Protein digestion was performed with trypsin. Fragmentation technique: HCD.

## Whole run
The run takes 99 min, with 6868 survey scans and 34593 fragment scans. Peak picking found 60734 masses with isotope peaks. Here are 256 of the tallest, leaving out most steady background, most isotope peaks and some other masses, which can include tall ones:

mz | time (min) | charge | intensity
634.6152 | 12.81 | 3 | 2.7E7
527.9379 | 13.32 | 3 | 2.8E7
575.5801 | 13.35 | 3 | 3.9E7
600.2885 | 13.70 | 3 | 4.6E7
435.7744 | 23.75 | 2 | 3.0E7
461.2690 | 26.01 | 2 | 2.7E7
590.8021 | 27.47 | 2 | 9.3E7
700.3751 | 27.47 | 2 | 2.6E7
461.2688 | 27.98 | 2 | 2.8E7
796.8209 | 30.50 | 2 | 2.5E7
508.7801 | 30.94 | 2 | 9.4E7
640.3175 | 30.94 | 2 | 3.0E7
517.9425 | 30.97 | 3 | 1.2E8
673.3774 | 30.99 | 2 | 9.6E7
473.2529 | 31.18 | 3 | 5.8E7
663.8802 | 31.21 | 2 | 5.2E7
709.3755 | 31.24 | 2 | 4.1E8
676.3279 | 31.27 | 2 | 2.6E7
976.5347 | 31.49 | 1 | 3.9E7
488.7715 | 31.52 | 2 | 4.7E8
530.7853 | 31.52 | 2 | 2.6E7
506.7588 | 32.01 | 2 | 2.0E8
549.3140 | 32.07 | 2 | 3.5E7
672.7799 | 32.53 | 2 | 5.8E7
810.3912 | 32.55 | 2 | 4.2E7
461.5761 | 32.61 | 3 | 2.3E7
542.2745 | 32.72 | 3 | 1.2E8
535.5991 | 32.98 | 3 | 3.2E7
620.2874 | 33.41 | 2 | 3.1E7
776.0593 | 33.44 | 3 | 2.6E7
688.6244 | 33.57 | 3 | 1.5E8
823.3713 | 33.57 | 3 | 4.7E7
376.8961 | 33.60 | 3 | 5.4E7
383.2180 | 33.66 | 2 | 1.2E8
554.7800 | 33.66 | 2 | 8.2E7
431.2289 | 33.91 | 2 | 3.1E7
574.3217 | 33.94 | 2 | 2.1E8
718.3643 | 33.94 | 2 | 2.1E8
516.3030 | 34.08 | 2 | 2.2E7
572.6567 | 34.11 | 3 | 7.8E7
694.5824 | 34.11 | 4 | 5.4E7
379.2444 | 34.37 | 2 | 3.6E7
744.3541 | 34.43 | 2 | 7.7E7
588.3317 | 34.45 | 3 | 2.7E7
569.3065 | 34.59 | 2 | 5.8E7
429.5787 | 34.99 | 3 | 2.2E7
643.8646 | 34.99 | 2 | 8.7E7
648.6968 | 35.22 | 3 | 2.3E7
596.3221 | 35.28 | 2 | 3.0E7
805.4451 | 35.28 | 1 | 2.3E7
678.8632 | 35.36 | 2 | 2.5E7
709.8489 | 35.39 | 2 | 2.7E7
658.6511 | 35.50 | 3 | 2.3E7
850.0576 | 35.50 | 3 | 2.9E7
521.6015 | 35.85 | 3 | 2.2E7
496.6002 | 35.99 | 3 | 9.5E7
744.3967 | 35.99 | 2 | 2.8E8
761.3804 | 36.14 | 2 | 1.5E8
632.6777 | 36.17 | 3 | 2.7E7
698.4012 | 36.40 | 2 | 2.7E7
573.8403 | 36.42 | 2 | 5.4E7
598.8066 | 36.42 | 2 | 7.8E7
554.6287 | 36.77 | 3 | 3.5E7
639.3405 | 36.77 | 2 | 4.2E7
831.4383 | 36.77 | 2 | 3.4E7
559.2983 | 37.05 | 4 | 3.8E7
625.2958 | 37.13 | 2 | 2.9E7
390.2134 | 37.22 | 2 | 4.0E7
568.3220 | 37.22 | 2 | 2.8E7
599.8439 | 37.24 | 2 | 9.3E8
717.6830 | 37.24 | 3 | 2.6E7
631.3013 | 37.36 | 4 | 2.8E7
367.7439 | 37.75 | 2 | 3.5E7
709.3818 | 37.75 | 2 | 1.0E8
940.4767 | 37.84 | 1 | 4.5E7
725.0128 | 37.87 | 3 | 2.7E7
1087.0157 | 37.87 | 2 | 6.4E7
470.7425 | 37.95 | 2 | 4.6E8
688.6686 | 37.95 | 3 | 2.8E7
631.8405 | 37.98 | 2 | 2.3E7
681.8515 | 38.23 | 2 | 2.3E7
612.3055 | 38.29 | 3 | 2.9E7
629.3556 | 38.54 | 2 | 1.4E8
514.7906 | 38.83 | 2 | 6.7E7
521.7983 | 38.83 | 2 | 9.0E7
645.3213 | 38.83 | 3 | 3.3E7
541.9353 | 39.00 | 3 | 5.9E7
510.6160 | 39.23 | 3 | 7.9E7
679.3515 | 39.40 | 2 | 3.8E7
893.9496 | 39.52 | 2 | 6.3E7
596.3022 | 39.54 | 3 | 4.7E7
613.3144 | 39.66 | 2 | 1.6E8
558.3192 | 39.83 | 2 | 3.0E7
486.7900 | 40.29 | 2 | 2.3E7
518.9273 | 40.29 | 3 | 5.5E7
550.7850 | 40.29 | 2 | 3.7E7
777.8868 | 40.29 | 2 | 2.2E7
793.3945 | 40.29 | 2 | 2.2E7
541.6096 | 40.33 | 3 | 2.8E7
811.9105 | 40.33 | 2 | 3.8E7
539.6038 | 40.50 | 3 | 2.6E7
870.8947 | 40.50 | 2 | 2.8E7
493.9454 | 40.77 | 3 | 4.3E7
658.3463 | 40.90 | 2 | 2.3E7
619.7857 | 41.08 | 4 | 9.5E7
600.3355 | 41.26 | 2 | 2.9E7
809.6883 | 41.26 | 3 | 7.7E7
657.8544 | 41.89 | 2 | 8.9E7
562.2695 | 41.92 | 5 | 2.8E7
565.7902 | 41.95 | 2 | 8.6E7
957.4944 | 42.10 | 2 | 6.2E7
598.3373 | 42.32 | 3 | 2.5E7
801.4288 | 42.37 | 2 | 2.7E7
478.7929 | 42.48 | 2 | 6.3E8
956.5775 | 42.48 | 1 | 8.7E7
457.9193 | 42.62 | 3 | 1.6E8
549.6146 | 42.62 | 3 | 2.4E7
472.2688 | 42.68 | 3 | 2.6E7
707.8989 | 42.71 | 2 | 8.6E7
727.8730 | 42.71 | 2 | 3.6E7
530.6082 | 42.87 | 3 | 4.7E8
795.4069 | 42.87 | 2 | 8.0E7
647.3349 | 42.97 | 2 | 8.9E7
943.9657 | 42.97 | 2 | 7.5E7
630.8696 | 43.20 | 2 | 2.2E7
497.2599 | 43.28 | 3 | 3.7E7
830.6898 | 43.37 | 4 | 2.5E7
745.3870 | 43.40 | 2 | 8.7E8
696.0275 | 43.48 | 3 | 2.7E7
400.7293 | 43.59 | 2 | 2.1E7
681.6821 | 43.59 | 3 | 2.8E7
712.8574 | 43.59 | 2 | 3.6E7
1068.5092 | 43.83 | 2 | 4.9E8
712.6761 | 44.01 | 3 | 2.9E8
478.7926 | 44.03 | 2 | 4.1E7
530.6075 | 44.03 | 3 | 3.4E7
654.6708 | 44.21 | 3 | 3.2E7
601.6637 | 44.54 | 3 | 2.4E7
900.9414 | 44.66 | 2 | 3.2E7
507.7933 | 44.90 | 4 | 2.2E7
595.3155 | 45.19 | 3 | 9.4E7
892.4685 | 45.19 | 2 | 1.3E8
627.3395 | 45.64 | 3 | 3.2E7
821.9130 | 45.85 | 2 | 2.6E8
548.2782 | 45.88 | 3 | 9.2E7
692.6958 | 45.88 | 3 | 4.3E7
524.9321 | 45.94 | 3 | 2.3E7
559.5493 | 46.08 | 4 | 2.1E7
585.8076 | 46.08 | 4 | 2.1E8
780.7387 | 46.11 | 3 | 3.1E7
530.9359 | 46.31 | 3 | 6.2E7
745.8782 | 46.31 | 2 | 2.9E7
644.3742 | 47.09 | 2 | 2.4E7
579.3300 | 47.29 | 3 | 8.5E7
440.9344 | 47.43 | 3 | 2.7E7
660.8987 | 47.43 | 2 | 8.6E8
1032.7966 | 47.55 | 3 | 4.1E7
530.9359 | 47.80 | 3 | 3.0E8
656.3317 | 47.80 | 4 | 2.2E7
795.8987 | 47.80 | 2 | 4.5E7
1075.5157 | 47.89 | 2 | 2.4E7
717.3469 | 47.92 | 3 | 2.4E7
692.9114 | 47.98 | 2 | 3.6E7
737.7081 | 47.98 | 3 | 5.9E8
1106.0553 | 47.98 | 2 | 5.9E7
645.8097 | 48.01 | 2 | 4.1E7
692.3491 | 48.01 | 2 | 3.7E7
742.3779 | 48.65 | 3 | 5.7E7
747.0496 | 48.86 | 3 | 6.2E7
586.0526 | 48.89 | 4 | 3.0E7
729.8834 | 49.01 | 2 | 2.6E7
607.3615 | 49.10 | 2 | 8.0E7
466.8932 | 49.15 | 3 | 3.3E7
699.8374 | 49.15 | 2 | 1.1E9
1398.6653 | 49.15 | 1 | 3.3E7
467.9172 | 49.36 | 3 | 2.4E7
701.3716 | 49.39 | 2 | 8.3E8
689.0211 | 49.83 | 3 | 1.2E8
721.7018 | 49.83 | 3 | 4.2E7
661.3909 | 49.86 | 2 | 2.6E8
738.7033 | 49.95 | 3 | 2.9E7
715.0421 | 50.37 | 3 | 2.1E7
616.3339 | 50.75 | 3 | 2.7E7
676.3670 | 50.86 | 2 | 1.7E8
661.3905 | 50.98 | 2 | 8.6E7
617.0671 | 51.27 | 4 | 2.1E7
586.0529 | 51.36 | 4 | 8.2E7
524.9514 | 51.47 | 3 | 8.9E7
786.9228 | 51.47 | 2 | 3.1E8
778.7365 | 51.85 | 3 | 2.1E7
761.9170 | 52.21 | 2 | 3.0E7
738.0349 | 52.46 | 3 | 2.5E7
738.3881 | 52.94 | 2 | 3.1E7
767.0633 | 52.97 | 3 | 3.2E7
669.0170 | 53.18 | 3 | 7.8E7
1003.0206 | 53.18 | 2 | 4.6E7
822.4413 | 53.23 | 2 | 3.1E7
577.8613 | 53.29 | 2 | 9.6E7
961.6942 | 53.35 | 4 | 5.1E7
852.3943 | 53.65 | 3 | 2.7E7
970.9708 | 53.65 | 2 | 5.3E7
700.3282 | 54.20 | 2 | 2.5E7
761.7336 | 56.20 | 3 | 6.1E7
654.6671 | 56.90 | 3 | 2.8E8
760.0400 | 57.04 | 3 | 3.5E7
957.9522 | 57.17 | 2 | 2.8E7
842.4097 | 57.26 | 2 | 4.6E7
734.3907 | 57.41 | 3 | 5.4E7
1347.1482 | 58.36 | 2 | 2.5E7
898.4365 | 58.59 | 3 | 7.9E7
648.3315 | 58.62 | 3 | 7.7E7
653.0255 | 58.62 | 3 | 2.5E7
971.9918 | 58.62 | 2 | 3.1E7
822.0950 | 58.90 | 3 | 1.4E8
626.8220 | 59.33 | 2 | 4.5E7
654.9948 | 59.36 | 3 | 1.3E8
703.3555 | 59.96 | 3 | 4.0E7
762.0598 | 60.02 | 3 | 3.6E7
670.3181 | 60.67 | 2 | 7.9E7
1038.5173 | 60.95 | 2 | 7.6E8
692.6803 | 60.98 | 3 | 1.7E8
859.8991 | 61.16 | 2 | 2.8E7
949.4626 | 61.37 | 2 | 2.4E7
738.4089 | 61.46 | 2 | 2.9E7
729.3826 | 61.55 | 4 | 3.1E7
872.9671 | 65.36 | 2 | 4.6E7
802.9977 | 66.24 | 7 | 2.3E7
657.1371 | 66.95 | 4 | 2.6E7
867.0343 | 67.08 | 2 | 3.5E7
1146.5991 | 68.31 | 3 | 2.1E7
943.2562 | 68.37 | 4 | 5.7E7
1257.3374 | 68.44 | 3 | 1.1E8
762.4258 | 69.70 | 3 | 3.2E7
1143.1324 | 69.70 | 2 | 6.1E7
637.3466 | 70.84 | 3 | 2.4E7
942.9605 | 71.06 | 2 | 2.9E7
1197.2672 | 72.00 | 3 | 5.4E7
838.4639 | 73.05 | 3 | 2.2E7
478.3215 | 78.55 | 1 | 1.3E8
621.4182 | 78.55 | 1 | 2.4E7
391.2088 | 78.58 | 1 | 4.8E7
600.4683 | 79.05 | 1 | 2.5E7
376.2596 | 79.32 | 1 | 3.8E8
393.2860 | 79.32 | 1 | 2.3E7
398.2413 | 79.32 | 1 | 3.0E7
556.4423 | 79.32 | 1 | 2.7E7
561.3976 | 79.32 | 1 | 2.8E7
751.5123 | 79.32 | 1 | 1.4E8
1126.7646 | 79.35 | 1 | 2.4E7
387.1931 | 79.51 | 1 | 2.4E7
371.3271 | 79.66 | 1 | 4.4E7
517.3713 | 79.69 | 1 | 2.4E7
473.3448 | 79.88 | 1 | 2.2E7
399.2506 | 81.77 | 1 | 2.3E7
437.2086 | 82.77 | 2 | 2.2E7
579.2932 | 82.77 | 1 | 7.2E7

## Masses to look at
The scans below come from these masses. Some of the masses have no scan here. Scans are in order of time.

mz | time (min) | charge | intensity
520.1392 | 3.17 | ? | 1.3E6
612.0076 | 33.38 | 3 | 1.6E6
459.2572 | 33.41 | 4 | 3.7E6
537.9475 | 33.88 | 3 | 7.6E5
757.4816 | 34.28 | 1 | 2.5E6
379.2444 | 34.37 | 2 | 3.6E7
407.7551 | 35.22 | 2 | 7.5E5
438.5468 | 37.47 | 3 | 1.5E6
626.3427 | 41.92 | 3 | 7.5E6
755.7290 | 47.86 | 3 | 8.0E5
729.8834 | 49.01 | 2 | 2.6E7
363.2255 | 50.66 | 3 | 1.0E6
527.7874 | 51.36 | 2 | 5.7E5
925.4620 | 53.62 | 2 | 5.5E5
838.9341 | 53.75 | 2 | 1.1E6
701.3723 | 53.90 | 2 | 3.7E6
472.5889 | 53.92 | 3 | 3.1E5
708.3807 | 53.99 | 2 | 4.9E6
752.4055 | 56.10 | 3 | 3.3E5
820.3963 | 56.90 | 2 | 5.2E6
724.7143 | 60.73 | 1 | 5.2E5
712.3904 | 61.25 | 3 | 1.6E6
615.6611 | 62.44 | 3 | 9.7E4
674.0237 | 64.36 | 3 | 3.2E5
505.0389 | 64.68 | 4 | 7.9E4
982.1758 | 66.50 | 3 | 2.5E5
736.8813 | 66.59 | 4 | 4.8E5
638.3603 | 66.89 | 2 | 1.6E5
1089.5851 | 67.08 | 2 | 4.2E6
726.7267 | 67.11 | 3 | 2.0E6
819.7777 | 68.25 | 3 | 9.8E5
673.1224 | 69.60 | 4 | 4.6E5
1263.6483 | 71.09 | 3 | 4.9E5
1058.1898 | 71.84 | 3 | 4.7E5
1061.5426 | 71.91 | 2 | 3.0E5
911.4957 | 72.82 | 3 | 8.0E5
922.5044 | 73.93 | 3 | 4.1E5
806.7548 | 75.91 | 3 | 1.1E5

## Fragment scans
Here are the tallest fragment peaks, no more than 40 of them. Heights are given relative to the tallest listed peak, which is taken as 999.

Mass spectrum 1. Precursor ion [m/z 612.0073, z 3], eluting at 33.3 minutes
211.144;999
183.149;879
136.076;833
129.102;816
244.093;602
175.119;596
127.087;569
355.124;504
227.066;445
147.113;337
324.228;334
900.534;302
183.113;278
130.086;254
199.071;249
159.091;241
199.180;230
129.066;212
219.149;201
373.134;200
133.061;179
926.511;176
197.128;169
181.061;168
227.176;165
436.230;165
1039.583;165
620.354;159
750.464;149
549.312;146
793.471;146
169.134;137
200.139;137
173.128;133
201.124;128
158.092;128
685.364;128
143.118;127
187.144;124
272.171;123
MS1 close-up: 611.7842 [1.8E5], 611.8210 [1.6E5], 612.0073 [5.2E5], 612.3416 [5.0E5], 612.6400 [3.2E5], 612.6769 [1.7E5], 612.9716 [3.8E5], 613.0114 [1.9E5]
Peak assignments: y1-H2O 129.10, y1-NH3 130.09, y1 147.11, b2-H2O 227.07, b3-H2O 355.12, b3 373.13, y6 685.36, y8 926.51, y9 1039.58
Assignment: EDQVPLIIIQHTDGKK [90%]

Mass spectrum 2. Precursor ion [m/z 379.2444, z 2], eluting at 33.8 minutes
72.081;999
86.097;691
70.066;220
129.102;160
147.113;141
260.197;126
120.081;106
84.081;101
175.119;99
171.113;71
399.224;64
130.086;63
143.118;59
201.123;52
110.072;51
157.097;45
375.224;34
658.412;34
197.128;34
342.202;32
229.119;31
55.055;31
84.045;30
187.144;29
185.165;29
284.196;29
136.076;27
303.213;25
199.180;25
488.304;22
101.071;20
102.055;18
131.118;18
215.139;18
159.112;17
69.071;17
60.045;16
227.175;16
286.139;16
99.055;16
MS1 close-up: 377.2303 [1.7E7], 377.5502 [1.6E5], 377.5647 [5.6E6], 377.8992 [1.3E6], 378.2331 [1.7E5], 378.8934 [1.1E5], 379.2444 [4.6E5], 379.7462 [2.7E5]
Peak assignments: imm. V 72.08, imm. K-NH3 84.08, imm. L/I 86.10, a2 129.10, y1-NH3 130.09, internal-GL-CO 143.12, y1 147.11, b2 157.10, internal-GL 171.11, internal-LL-CO 199.18, internal-LD-CO 201.12, internal-LL 227.18, internal-LD 229.12, y2 260.20, internal-GLL 284.20, internal-LLD 342.20, y3 375.22, internal-GLLD 399.22, y4 488.30, y6 658.41
Assignment: VGLLDIK [98%]

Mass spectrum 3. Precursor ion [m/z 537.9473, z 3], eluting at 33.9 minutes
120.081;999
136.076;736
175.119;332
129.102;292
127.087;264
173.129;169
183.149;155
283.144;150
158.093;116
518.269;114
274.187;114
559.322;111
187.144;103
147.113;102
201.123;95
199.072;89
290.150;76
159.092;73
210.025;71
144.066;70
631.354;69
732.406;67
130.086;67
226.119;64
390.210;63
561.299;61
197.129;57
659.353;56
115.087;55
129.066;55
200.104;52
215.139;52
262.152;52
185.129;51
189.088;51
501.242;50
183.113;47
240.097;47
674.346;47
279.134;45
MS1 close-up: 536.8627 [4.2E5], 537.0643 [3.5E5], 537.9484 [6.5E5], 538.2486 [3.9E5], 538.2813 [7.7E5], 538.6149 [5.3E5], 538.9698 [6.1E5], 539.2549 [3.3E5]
Peak assignments: imm. F 120.08, imm. Y 136.08, y1-NH3 158.09, y1 175.12, internal-TL-CO 187.14, internal-TL-H2O 197.13, internal-QA 200.10, internal-TL 215.14, y2 262.15, internal-AFA 290.15, y3 390.21, y4-NH3 501.24, y4 518.27, y5 631.35, y6 732.41
Assignment: K(+43.01)YQAFAQTLQQSR [70%]

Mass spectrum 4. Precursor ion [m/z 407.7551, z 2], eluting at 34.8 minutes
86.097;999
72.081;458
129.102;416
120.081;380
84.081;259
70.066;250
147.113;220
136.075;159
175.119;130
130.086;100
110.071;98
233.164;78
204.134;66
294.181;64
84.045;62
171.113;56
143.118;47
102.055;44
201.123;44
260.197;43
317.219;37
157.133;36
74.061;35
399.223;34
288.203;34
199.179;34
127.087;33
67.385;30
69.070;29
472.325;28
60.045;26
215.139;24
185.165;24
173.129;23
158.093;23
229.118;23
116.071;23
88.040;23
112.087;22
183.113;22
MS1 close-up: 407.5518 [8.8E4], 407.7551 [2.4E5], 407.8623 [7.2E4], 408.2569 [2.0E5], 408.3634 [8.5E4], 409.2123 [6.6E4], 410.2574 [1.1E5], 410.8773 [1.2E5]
Peak assignments: no assignments
Assignment: none found

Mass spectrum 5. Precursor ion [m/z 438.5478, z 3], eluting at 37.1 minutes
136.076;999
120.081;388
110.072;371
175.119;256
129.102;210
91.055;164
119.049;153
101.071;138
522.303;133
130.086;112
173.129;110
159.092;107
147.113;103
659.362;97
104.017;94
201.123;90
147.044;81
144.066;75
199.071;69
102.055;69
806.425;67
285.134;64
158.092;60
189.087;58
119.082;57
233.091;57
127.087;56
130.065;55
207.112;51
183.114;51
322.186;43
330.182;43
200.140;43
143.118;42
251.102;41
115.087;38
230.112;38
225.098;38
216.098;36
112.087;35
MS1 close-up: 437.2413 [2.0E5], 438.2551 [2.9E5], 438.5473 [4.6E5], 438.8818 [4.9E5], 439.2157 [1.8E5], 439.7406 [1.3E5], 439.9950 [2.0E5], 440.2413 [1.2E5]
Peak assignments: imm. Q 101.07, imm. H 110.07, imm. R-NH3 112.09, imm. F 120.08, imm. Y 136.08, y1-NH3 158.09, internal-SL-CO 173.13, y1 175.12, internal-SL-H2O 183.11, internal-SL 201.12, internal-HS 225.10, internal-TQ 230.11, a2 251.10, internal-FH 285.13, y2 322.19, y5++ 330.18, y4 522.30, y5 659.36, y6 806.43
Assignment: YDTQFHSLFR [99%]

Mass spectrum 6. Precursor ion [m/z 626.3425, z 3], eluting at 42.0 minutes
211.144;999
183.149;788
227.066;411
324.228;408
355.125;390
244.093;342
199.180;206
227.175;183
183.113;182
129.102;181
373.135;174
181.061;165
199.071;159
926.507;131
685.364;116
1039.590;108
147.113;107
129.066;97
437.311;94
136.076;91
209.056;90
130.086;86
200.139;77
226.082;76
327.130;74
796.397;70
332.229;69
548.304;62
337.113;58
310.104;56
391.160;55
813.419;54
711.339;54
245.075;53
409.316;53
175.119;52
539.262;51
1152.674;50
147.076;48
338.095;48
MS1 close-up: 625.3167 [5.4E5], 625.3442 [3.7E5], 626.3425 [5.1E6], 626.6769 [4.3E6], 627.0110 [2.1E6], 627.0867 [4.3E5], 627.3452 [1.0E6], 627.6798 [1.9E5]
Peak assignments: no assignments
Assignment: none found

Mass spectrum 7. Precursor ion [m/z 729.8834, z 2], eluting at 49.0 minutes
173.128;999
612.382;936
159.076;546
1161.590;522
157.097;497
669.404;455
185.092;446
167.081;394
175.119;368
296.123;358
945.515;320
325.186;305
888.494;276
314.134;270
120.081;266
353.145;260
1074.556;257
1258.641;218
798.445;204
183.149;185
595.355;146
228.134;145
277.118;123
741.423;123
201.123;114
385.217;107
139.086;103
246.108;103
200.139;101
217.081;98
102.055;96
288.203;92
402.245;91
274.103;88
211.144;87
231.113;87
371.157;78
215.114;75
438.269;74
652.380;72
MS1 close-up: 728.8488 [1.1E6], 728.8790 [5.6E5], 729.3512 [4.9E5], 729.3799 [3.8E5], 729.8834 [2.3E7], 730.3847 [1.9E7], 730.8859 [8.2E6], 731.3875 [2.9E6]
Peak assignments: imm. E 102.06, imm. F 120.08, internal-PS-CO 157.10, internal-PS-H2O 167.08, a2 173.13, y1 175.12, internal-LP-CO 183.15, internal-PS 185.09, internal-IN-CO 200.14, b2 201.12, internal-LP 211.14, internal-IN 228.13, internal-SE(+57.02)-CO 246.11, internal-SE(+57.02) 274.10, internal-FE 277.12, y2 288.20, internal-PIN 325.19, internal-PSE(+57.02)-H2O 353.15, internal-PSE(+57.02) 371.16, y3-NH3 385.22, y3 402.25, internal-PINL 438.27, y5-NH3 595.36, y5 612.38, y6 741.42, y7 888.49, y8 1074.56, y9 1161.59, y10 1258.64
Assignment: SLPSE(+57.02)FEPINLR [35%]; SLPSEFE(+57.02)PINLR [35%]
Same sequence; the site is what is uncertain.

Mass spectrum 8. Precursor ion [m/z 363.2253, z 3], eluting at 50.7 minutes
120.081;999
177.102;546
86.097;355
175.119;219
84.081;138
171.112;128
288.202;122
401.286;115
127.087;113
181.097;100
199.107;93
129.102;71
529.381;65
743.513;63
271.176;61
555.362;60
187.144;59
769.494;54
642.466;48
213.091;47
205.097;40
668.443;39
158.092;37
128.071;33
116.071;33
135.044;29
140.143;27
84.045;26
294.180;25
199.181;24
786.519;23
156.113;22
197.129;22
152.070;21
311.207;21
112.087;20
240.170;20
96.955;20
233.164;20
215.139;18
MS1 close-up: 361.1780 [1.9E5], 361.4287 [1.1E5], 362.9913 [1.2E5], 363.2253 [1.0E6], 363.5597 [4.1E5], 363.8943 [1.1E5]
Peak assignments: no assignments
Assignment: no reliable match

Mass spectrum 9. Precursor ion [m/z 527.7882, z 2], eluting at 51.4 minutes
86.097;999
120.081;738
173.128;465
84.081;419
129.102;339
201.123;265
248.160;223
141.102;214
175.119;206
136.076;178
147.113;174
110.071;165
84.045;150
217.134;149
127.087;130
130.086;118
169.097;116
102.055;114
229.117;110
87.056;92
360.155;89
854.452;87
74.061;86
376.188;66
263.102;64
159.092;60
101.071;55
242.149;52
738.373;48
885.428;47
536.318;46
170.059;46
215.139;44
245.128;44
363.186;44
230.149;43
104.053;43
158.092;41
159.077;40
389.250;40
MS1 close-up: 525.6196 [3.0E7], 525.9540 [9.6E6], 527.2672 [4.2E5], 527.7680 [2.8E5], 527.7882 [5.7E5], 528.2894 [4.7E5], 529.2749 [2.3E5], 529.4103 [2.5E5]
Peak assignments: imm. T 74.06, imm. L/I 86.10, imm. N 87.06, imm. F 120.08, y1-NH3 158.09, a2 173.13, y1 175.12, b2 201.12, internal-TI 215.14, a3 230.15, y3 389.25, y4 536.32, y7 854.45
Assignment: SLGNFFTIR [98%]

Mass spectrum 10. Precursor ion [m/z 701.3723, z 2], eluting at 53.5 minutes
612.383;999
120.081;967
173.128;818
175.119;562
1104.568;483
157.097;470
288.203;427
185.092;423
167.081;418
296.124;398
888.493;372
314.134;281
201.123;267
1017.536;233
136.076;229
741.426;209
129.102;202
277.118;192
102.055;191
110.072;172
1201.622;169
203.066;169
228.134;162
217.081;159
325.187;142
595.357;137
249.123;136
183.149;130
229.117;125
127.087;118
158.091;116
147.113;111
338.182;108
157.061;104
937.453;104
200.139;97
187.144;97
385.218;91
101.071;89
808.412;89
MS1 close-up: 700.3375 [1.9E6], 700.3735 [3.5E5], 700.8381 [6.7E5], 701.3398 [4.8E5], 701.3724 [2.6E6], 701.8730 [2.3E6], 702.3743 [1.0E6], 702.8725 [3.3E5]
Peak assignments: imm. E 102.06, imm. F 120.08, internal-PS-CO 157.10, y1-NH3 158.09, internal-PS-H2O 167.08, a2 173.13, y1 175.12, internal-PS 185.09, internal-IN-CO 200.14, b2 201.12, internal-SE 217.08, internal-IN 228.13, internal-EF-CO 249.12, internal-EF 277.12, y2 288.20, internal-PSE-H2O 296.12, internal-PSE 314.13, internal-PIN 325.19, y3-NH3 385.22, y5-NH3 595.36, y5 612.38, y6 741.43, y7 888.49, y8 1017.54, y9 1104.57, y10 1201.62
Assignment: SLPSEFEPINLR [99%]

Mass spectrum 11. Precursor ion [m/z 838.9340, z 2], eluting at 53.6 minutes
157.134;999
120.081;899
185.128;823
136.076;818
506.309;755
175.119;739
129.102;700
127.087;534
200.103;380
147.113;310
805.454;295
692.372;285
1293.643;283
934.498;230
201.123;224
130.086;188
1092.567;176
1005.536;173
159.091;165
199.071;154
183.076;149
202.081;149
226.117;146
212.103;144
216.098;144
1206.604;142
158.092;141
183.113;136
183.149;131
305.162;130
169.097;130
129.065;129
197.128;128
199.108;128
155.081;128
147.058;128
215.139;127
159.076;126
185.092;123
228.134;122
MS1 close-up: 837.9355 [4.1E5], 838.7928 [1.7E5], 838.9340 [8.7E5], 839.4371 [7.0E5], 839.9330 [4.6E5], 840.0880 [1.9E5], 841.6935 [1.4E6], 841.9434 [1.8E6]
Peak assignments: imm. F 120.08, a2 157.13, y1-NH3 158.09, internal-SA 159.08, y1 175.12, b2 185.13, internal-AQ 200.10, internal-SN 202.08, internal-QS 216.10, y2-NH3 305.16, y4 506.31, y6 692.37, y7 805.45, y8 934.50, y9 1005.54, y10 1092.57, y11 1206.60, y12 1293.64
Assignment: AIAQSNSAEIADALFR [50%]; AIAQSNSAEIADAIFR [50%]
These differ only by I and L, which have the same mass.

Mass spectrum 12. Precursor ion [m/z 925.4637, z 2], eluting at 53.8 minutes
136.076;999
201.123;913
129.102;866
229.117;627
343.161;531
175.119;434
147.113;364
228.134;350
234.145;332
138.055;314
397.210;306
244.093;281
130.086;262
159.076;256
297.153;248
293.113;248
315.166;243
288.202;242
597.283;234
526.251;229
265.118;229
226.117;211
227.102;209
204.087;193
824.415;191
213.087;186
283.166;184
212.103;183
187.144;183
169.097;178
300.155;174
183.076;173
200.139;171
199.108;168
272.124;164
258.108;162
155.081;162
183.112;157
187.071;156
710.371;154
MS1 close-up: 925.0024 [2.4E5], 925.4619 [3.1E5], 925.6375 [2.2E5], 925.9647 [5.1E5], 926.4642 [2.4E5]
Peak assignments: y1-H2O 129.10, y1-NH3 130.09, imm. Y 136.08, y1 147.11, internal-AD-CO 159.08, internal-AD 187.07, internal-IN-CO 200.14, a2 201.12, internal-IN 228.13, b2 229.12, y2 234.15, internal-ADG 244.09, internal-EY-CO 265.12, internal-DGV 272.12, internal-EY 293.11, b3 300.16, internal-IND 343.16, y3 397.21, y4 526.25, y5 597.28, y6 710.37, y7 824.42
Assignment: VEADGVINDINLAEYSK [99%]

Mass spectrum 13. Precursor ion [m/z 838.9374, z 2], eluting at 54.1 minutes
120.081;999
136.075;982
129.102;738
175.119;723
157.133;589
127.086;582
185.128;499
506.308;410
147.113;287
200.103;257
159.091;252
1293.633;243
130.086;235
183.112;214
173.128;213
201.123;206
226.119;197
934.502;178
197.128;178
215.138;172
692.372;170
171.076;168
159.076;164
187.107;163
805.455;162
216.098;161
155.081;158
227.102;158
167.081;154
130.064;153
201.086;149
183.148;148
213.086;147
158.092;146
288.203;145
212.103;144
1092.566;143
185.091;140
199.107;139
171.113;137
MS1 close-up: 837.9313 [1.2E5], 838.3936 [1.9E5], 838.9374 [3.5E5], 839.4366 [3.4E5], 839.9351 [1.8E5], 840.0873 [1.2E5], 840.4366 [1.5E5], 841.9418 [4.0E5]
Peak assignments: imm. F 120.08, a2 157.13, y1-NH3 158.09, y1 175.12, b2 185.13, y4 506.31, y6 692.37, y7 805.46, y8 934.50, y10 1092.57, y12 1293.63
Assignment: AIAQSNSAEIADALFR [50%]; AIAQSNSAEIADAIFR [50%]
These differ only by I and L, which have the same mass.

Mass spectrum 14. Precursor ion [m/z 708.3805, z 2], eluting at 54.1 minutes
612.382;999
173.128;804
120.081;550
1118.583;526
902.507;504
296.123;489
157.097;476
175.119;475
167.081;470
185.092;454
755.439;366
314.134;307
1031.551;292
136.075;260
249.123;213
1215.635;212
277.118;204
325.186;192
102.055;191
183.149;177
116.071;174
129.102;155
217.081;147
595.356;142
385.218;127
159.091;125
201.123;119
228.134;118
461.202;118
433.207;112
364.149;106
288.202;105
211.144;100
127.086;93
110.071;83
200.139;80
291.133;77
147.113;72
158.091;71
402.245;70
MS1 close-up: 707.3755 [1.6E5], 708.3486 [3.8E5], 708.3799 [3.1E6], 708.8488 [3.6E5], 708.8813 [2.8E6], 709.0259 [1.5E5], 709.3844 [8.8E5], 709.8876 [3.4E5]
Against scan 10, this peptide measures about 14.02 Da heavier. Shared peaks include that scan's b2, y1, y2 and y5. Shifted by that mass: scan 10's y6 to 755.44, y7 to 902.51, y8 to 1031.55, y9 to 1118.58, y10 to 1215.64.
Peak assignments: imm. E 102.06, imm. F 120.08, internal-PS-CO 157.10, y1-NH3 158.09, internal-PS-H2O 167.08, a2 173.13, y1 175.12, internal-LP-CO 183.15, internal-PS 185.09, internal-IN-CO 200.14, b2 201.12, internal-LP 211.14, internal-SE 217.08, internal-IN 228.13, internal-EF-CO 249.12, internal-EF 277.12, y2 288.20, internal-FE(+14.02) 291.13, internal-PSE-H2O 296.12, internal-PSE 314.13, internal-PIN 325.19, internal-SEF 364.15, y3-NH3 385.22, y3 402.25, internal-PSEF 461.20, y5-NH3 595.36, y5 612.38, y6 755.44, y7 902.51, y8 1031.55, y9 1118.58, y10 1215.64
Assignment: SLPSEFE(+14.02)PINLR [90%]

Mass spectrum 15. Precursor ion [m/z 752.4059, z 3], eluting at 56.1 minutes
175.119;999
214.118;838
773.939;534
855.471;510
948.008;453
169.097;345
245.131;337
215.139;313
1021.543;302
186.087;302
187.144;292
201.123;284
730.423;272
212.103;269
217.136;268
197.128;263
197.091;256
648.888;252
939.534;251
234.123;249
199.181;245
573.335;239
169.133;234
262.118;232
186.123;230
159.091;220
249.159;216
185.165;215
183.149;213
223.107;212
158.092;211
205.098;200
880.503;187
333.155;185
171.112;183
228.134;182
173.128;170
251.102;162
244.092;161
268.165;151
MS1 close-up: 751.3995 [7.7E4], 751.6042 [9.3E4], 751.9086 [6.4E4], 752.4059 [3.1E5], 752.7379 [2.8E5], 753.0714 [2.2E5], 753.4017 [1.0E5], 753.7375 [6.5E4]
Peak assignments: y1-NH3 158.09, internal-GL 171.11, internal-LS-CO 173.13, y1 175.12, internal-GQ 186.09, a2 186.12, internal-TL-CO 187.14, b2-NH3 197.09, internal-TL-H2O 197.13, internal-LS 201.12, internal-FG 205.10, b2 214.12, internal-TL 215.14, internal-YS-CO 223.11, internal-LN 228.13, internal-NF-CO 234.12, internal-YS 251.10, internal-NF 262.12, internal-FGQ 333.16, y5 573.34, y12++ 648.89, y13++ 730.42, y14++ 773.94, y15++ 855.47, y8-NH3 939.53, y17++ 948.01, y18++ 1021.54
Assignment: VNFGQYSYGGLILNRPTLSR [90%]

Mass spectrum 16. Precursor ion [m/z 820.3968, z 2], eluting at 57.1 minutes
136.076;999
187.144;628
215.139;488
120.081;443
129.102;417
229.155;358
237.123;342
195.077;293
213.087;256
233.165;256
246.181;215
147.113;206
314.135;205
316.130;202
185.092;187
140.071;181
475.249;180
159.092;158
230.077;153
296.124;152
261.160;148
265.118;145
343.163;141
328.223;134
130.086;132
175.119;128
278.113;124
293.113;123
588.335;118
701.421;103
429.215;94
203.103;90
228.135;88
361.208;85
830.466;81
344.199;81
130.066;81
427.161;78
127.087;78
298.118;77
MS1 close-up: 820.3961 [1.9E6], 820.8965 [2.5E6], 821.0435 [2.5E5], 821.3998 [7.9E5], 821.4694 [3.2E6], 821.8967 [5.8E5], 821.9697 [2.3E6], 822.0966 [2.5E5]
Peak assignments: y1-H2O 129.10, y1-NH3 130.09, imm. Y 136.08, y1 147.11, imm. W 159.09, a2 203.10, b2-H2O 213.09, y2-NH3 229.16, y2 246.18, b3-H2O 314.14, internal-LND 343.16, y3 361.21, internal-WEL 429.22, y4 475.25, y5 588.34, y6 701.42, y7 830.47
Assignment: ETTYEWELLNDVK [99%]

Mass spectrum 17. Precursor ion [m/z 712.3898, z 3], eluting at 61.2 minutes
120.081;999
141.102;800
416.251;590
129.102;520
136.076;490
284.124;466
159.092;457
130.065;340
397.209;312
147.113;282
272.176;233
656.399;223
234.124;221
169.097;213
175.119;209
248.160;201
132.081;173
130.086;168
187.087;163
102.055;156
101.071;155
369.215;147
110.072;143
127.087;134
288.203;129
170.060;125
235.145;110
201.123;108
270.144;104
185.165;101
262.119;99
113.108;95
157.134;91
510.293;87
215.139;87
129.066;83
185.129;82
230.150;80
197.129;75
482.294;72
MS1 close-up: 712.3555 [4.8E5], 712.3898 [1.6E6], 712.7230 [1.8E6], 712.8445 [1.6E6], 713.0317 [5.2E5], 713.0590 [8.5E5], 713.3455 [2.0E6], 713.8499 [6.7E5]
Peak assignments: imm. Q 101.07, imm. E 102.06, imm. F 120.08, y1-H2O 129.10, y1-NH3 130.09, imm. Y 136.08, y1 147.11, imm. W 159.09, a2 235.15, internal-PAD 284.12, internal-LPAD 397.21, internal-PADLI 510.29, y6 656.40
Assignment: VYKNWVFTEQALPADLIK [60%]

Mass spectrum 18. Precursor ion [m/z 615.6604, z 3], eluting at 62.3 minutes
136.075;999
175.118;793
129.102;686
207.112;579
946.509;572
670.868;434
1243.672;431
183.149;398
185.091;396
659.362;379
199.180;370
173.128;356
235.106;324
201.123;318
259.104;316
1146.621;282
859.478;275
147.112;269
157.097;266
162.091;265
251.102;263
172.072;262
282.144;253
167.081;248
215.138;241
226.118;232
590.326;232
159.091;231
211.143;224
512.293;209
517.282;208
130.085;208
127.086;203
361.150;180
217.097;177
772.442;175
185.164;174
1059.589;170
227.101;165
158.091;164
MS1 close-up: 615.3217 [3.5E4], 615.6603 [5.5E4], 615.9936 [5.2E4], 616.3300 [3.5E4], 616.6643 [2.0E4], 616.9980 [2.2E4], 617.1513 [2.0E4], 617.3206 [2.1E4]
Peak assignments: y1-NH3 158.09, y1 175.12, a2 207.11, b2-H2O 217.10, b2 235.11, internal-SGN 259.10, internal-PPS 282.14, y4 512.29, y5 659.36, y12++ 670.87, y6 772.44, y7 859.48, y8 946.51, y9 1059.59, y10 1146.62, y11 1243.67
Assignment: FSGNVPPSISSLFSHLR [99%]

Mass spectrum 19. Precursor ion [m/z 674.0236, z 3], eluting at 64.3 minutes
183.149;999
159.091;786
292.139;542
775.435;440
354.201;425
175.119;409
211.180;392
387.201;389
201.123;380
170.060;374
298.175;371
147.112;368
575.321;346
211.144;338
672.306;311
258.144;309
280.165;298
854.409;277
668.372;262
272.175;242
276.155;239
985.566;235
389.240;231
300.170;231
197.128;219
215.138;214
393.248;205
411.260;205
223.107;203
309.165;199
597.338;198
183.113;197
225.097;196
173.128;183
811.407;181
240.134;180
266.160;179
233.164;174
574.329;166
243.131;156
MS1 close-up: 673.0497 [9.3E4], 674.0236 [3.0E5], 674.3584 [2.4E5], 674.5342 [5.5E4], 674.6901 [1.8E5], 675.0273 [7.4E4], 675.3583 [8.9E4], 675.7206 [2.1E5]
Peak assignments: y1 147.11, imm. W 159.09, y2-H2O 258.14, y2 276.16, internal-PIS-H2O 280.17, b2-NH3 292.14, internal-PIS 298.18, b2 309.17, internal-SLW 387.20, y3 389.24, internal-PISL 411.26, y4 575.32, internal-PISLW 597.34, b5 672.31, y6 775.44, b7-H2O 854.41, y8 985.57
Assignment: K(+43.01)HSEFISYPISLWIEK [80%]; (+43.01)-KHSEFISYPISLWIEK [10%]
Same sequence; the site is what is uncertain.

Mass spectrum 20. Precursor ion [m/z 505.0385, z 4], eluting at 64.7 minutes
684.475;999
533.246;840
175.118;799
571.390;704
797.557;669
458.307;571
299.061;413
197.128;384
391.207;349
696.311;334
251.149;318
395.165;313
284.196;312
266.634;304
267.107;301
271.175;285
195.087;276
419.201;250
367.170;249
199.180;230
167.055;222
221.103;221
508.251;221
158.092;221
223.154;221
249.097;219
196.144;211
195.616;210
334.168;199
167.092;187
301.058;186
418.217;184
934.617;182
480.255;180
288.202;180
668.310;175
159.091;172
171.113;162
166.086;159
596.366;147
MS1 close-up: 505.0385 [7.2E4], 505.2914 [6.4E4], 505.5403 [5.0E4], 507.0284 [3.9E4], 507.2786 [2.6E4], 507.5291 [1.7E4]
Peak assignments: y1-NH3 158.09, internal-GH-CO 167.09, internal-LG 171.11, y1 175.12, internal-GH 195.09, internal-HL-CO 223.15, internal-EH-H2O 249.10, internal-HL 251.15, b5-H2O++ 266.63, internal-EH 267.11, a3 271.18, internal-LLG 284.20, y2 288.20, internal-GAEH 395.17, b4-H2O 418.22, b4-NH3 419.20, y4 458.31, b5-NH3 533.25, y5 571.39, y11++ 596.37, y6 684.48, b6-NH3 696.31, y7 797.56, y8 934.62
Assignment: QLGHNYIGAEHLLLGLLR [90%]

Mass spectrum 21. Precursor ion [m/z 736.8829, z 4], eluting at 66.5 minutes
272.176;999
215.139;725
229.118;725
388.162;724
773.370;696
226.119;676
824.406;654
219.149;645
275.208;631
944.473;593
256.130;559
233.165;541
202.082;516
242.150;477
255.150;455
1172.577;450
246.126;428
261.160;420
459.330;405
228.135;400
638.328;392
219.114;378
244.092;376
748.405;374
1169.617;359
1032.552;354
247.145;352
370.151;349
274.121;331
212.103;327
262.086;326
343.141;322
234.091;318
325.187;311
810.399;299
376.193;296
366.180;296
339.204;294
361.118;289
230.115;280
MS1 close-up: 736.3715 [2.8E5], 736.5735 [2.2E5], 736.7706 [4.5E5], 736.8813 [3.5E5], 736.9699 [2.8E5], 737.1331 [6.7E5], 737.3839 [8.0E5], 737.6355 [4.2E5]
Peak assignments: no assignments
Assignment: none found

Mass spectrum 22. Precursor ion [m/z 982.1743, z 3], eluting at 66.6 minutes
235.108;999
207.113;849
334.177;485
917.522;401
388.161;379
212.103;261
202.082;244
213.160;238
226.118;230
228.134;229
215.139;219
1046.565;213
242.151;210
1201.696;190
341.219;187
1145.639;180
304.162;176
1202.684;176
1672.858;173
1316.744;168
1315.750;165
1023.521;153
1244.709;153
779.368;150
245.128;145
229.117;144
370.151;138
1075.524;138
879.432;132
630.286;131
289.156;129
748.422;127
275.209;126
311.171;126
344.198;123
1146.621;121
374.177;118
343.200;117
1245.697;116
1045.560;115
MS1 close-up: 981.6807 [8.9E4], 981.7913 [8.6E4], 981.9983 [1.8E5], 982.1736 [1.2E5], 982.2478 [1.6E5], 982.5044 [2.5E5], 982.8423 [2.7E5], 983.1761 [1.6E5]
Peak assignments: no assignments
Assignment: unidentified

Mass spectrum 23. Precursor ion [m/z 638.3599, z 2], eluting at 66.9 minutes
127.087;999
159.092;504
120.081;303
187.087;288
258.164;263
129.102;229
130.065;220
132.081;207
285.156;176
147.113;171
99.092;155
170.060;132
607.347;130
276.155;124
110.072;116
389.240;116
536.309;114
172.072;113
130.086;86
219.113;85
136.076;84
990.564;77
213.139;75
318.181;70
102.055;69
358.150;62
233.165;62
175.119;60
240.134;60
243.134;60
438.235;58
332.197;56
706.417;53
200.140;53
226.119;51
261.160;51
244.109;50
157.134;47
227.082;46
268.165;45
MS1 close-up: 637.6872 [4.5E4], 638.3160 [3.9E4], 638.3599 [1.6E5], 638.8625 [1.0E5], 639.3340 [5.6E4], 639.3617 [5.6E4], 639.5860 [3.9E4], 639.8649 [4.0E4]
Peak assignments: imm. E 102.06, imm. F 120.08, y1-H2O 129.10, y1-NH3 130.09, y1 147.11, imm. W 159.09, a2 258.16, y2 276.16, internal-GNL 285.16, internal-VAF 318.18, internal-AFL 332.20, internal-WGN 358.15, y3 389.24, y4 536.31, y5 607.35, y6 706.42, y9 990.56
Assignment: VWGNLVAFLEK [98%]

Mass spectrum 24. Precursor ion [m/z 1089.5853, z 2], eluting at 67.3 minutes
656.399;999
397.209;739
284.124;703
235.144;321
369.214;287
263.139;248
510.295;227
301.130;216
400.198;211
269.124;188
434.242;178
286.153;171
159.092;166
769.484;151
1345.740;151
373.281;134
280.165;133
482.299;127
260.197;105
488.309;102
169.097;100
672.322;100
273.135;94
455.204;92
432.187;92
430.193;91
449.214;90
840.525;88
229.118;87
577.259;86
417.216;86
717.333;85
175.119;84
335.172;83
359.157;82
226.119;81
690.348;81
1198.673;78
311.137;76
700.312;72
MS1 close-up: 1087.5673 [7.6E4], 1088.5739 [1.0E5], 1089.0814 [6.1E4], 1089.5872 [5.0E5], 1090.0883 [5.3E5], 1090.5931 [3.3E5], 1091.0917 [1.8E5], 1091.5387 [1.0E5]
Peak assignments: imm. W 159.09, a2 235.14, y2 260.20, b2 263.14, internal-PAD 284.12, internal-TEQ 359.16, y3 373.28, internal-LPAD 397.21, internal-NWV 400.20, b3-NH3 417.22, internal-TEQA 430.19, b3 434.24, internal-YK(+43.01)N 449.21, y4 488.31, internal-PADLI 510.30, y6 656.40, b5-NH3 717.33, y7 769.48, y8 840.53, y11 1198.67, y12 1345.74
Assignment: VYK(+43.01)NWVFTEQALPADLIK [90%]

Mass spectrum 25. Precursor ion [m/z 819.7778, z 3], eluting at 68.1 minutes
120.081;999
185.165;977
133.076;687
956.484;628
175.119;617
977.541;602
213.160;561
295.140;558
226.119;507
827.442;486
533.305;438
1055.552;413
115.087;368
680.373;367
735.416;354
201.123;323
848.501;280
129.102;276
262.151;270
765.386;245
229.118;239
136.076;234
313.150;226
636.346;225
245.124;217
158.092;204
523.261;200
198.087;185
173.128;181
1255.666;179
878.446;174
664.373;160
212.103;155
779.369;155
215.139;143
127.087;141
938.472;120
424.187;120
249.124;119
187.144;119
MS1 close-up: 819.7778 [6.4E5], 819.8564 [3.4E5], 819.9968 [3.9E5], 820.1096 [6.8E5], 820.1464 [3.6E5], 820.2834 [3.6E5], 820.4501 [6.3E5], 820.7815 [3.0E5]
Peak assignments: imm. F 120.08, y1-NH3 158.09, internal-SL-CO 173.13, y1 175.12, a2 185.17, internal-TL-CO 187.14, internal-SL 201.12, b2 213.16, internal-TL 215.14, internal-PQ 226.12, internal-VE 229.12, y2-NH3 245.12, y2 262.15, internal-PQS-H2O 295.14, internal-PQS 313.15, internal-EFF 424.19, y5 533.31, b12-H2O++ 636.35, b6 664.37, y6 680.37, b7 735.42, y7 827.44, b8 848.50, y8-H2O 938.47, y8 956.48, b9 977.54, y9 1055.55, y11 1255.67
Assignment: VIVNTHAIEPQSLVEFFGTLSR [99%]

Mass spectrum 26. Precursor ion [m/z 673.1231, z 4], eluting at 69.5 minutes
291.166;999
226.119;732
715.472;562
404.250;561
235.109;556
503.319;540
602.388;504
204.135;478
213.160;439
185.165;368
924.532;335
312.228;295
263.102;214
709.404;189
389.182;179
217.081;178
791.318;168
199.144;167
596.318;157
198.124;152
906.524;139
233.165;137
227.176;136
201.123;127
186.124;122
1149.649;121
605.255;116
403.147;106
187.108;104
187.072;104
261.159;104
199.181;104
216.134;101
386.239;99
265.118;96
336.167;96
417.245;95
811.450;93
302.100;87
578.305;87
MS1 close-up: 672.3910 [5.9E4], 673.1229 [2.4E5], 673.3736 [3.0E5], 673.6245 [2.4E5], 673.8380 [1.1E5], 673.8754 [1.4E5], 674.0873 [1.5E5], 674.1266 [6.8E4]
Peak assignments: internal-LV-CO 185.17, y2-H2O 186.12, internal-DA 187.07, y2-NH3 187.11, b2-H2O 198.12, internal-VV 199.14, internal-IL-CO 199.18, internal-LS 201.12, y2 204.14, internal-LV 213.16, b2 216.13, internal-TD 217.08, internal-PQ 226.12, internal-IL 227.18, internal-LF-CO 233.17, internal-DF-CO 235.11, internal-LF 261.16, internal-DF 263.10, internal-YT 265.12, y3 291.17, internal-DAD 302.10, internal-LVV 312.23, internal-PHT 336.17, y4-H2O 386.24, internal-PQY 389.18, internal-TDAD 403.15, y4 404.25, y5 503.32, internal-PHTLF 596.32, y6 602.39, internal-PQYTD 605.26, internal-PHTLFL 709.40, y7 715.47, b7 811.45, b8-H2O 906.52, b8 924.53, b10 1149.65
Assignment: SKPHTLFLPQYTDADFILVVLSGK [45%]; SKPHTIFLPQYTDADFILVVLSGK [45%]
These differ only by I and L, which have the same mass.

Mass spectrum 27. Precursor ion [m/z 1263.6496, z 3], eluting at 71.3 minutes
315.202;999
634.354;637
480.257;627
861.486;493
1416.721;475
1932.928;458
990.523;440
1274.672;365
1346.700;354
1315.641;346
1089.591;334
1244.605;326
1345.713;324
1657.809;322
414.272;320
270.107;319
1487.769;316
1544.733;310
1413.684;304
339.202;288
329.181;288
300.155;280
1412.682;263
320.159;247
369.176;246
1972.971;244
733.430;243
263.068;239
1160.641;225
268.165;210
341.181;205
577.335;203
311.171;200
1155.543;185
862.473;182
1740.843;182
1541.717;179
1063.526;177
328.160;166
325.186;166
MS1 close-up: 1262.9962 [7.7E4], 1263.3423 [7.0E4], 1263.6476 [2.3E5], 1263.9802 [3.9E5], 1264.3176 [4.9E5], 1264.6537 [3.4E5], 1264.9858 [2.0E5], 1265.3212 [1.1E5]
Peak assignments: no assignments
Assignment: unknown

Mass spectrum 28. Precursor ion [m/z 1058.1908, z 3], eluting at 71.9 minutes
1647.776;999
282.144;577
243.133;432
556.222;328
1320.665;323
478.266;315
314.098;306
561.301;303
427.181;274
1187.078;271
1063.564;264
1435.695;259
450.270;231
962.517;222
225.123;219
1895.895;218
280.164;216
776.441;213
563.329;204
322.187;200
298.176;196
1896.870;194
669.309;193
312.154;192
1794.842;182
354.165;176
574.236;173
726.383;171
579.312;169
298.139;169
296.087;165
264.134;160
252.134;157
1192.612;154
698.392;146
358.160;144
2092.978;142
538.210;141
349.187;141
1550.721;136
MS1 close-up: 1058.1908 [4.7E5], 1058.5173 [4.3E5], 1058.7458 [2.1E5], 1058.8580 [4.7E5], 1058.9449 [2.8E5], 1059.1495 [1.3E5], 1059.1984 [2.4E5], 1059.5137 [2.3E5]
Peak assignments: b2-H2O 225.12, b2 243.13, internal-PPS-H2O 264.13, internal-PVT-H2O 280.16, internal-PPS 282.14, internal-PVT 298.18, y2 322.19, b3-H2O 354.17, internal-LED 358.16, internal-PPSPV 478.27, b5-H2O 556.22, y4 563.33, b5 574.24, internal-PPSPVT 579.31, b6-H2O 669.31, y6 776.44, y7 962.52, y8 1063.56, y20++ 1187.08, y9 1192.61, y10 1320.67, y11 1435.70, y12 1550.72, y13 1647.78, y14 1794.84, y15 1895.90
Assignment: ELEDSIIPPSPVTFPDDQETWNVQLFR [99%]

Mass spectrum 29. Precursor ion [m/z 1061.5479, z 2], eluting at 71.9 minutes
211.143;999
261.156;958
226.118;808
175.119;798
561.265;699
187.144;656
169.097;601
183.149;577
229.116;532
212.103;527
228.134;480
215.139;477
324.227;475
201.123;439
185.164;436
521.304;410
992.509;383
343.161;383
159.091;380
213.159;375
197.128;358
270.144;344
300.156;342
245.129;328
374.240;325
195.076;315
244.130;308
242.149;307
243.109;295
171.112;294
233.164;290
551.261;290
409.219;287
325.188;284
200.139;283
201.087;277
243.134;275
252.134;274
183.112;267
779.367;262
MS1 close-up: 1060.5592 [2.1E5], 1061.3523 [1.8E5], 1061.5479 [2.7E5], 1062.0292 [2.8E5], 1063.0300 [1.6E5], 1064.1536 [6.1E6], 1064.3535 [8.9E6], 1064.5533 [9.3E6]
Peak assignments: b2-H2O 183.11, b2 201.12, y2-NH3 244.13, y2 261.16, y3 374.24, y4 521.30, y9 992.51
Assignment: LSNKM(+15.99)GLEAAVEAAAEFLNK [90%]

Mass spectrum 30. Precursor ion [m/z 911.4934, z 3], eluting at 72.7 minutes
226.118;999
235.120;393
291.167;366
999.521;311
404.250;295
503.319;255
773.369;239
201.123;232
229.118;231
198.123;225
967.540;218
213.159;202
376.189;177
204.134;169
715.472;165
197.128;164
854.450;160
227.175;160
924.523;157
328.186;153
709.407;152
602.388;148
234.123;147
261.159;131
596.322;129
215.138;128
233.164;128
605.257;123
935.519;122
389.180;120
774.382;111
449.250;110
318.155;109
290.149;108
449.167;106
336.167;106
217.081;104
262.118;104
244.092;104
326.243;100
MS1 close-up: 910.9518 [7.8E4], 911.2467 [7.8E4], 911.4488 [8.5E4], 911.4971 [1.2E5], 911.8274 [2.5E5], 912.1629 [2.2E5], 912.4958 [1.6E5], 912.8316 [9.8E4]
Peak assignments: y2 204.13, y3 291.17, internal-PHT-H2O 318.16, internal-ILV 326.24, internal-PHT 336.17, internal-DFI 376.19, internal-PQY 389.18, y4 404.25, internal-DADF 449.17, internal-PHTL 449.25, y5 503.32, internal-PHTLF 596.32, y6 602.39, internal-PQYTD 605.26, internal-PHTLFL 709.41, y7 715.47, b7 854.45, b8 967.54
Assignment: SK(+43.01)PHTLFLPQYTDADFILVVLSGK [25%]

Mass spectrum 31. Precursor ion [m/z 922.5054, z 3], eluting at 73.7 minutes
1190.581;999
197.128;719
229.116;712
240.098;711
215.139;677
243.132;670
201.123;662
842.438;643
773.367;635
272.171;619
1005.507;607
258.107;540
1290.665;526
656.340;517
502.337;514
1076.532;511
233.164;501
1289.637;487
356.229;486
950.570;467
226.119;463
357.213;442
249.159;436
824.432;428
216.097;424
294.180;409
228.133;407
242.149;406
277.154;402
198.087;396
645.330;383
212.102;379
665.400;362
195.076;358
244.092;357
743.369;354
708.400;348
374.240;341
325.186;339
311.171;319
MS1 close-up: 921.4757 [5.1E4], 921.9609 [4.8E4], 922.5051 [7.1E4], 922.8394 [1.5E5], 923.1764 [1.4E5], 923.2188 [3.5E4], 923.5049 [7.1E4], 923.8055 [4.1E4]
Peak assignments: no assignments
Assignment: no peptide assigned

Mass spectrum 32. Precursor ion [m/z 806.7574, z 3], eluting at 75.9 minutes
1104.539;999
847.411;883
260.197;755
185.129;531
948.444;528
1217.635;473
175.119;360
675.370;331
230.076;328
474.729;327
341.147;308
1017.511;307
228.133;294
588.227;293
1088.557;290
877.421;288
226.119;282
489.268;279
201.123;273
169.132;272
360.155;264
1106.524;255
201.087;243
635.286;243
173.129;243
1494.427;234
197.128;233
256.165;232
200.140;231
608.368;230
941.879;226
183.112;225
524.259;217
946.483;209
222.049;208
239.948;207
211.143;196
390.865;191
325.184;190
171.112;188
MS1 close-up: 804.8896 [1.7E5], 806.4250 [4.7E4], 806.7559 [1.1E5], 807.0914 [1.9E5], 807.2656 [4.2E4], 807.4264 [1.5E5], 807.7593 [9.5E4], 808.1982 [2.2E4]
Peak assignments: internal-AV 171.11, internal-IA 185.13, internal-EA 201.09, b2 211.14, internal-AVG 228.13, internal-ND 230.08, internal-IAA 256.17, y2 260.20, internal-PFD 360.16, y4 489.27, internal-PFDAGF 635.29, y6 675.37, y8 847.41, b8 877.42, y9 946.48, b9 948.44, y10 1017.51, y11 1088.56, b11 1104.54, b12 1217.64
Assignment: LPFDAGFEAVGIIAAVGDSVNDLK [98%]

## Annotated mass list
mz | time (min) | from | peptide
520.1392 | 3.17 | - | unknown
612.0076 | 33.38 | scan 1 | EDQVPLIIIQHTDGKK
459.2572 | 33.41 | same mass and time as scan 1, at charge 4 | EDQVPLIIIQHTDGKK
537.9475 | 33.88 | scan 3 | K(+43.01)YQAFAQTLQQSR (uncertain)
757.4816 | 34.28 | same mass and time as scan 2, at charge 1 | VGLLDIK
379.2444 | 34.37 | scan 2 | VGLLDIK
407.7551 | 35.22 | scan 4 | unknown
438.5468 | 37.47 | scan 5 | YDTQFHSLFR
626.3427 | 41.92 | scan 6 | unknown
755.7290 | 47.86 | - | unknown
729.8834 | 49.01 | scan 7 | SLPSE(+57.02)FEPINLR (only a guess)
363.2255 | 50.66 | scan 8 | unknown
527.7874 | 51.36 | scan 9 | SLGNFFTIR
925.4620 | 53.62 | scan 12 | VEADGVINDINLAEYSK
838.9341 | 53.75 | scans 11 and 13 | AIAQSNSAEIADALFR (I or L uncertain)
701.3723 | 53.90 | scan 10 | SLPSEFEPINLR
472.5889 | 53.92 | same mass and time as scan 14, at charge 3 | SLPSEFE(+14.02)PINLR
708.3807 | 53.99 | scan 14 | SLPSEFE(+14.02)PINLR
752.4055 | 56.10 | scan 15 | VNFGQYSYGGLILNRPTLSR
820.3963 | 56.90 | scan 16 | ETTYEWELLNDVK
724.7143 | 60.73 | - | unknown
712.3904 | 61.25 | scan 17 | VYKNWVFTEQALPADLIK (uncertain)
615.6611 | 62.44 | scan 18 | FSGNVPPSISSLFSHLR
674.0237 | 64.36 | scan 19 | K(+43.01)HSEFISYPISLWIEK (site uncertain)
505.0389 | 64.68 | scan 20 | QLGHNYIGAEHLLLGLLR
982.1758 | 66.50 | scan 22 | unknown
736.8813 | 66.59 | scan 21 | unknown
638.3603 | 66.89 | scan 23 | VWGNLVAFLEK
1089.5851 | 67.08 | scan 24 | VYK(+43.01)NWVFTEQALPADLIK
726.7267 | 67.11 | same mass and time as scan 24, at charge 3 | VYK(+43.01)NWVFTEQALPADLIK
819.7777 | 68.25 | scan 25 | VIVNTHAIEPQSLVEFFGTLSR
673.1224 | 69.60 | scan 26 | SKPHTLFLPQYTDADFILVVLSGK (I or L uncertain)
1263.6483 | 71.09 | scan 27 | unknown
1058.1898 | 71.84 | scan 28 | ELEDSIIPPSPVTFPDDQETWNVQLFR
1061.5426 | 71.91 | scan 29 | LSNKM(+15.99)GLEAAVEAAAEFLNK
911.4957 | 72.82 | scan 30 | SK(+43.01)PHTLFLPQYTDADFILVVLSGK (only a guess)
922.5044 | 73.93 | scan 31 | unknown
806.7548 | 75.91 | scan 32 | LPFDAGFEAVGIIAAVGDSVNDLK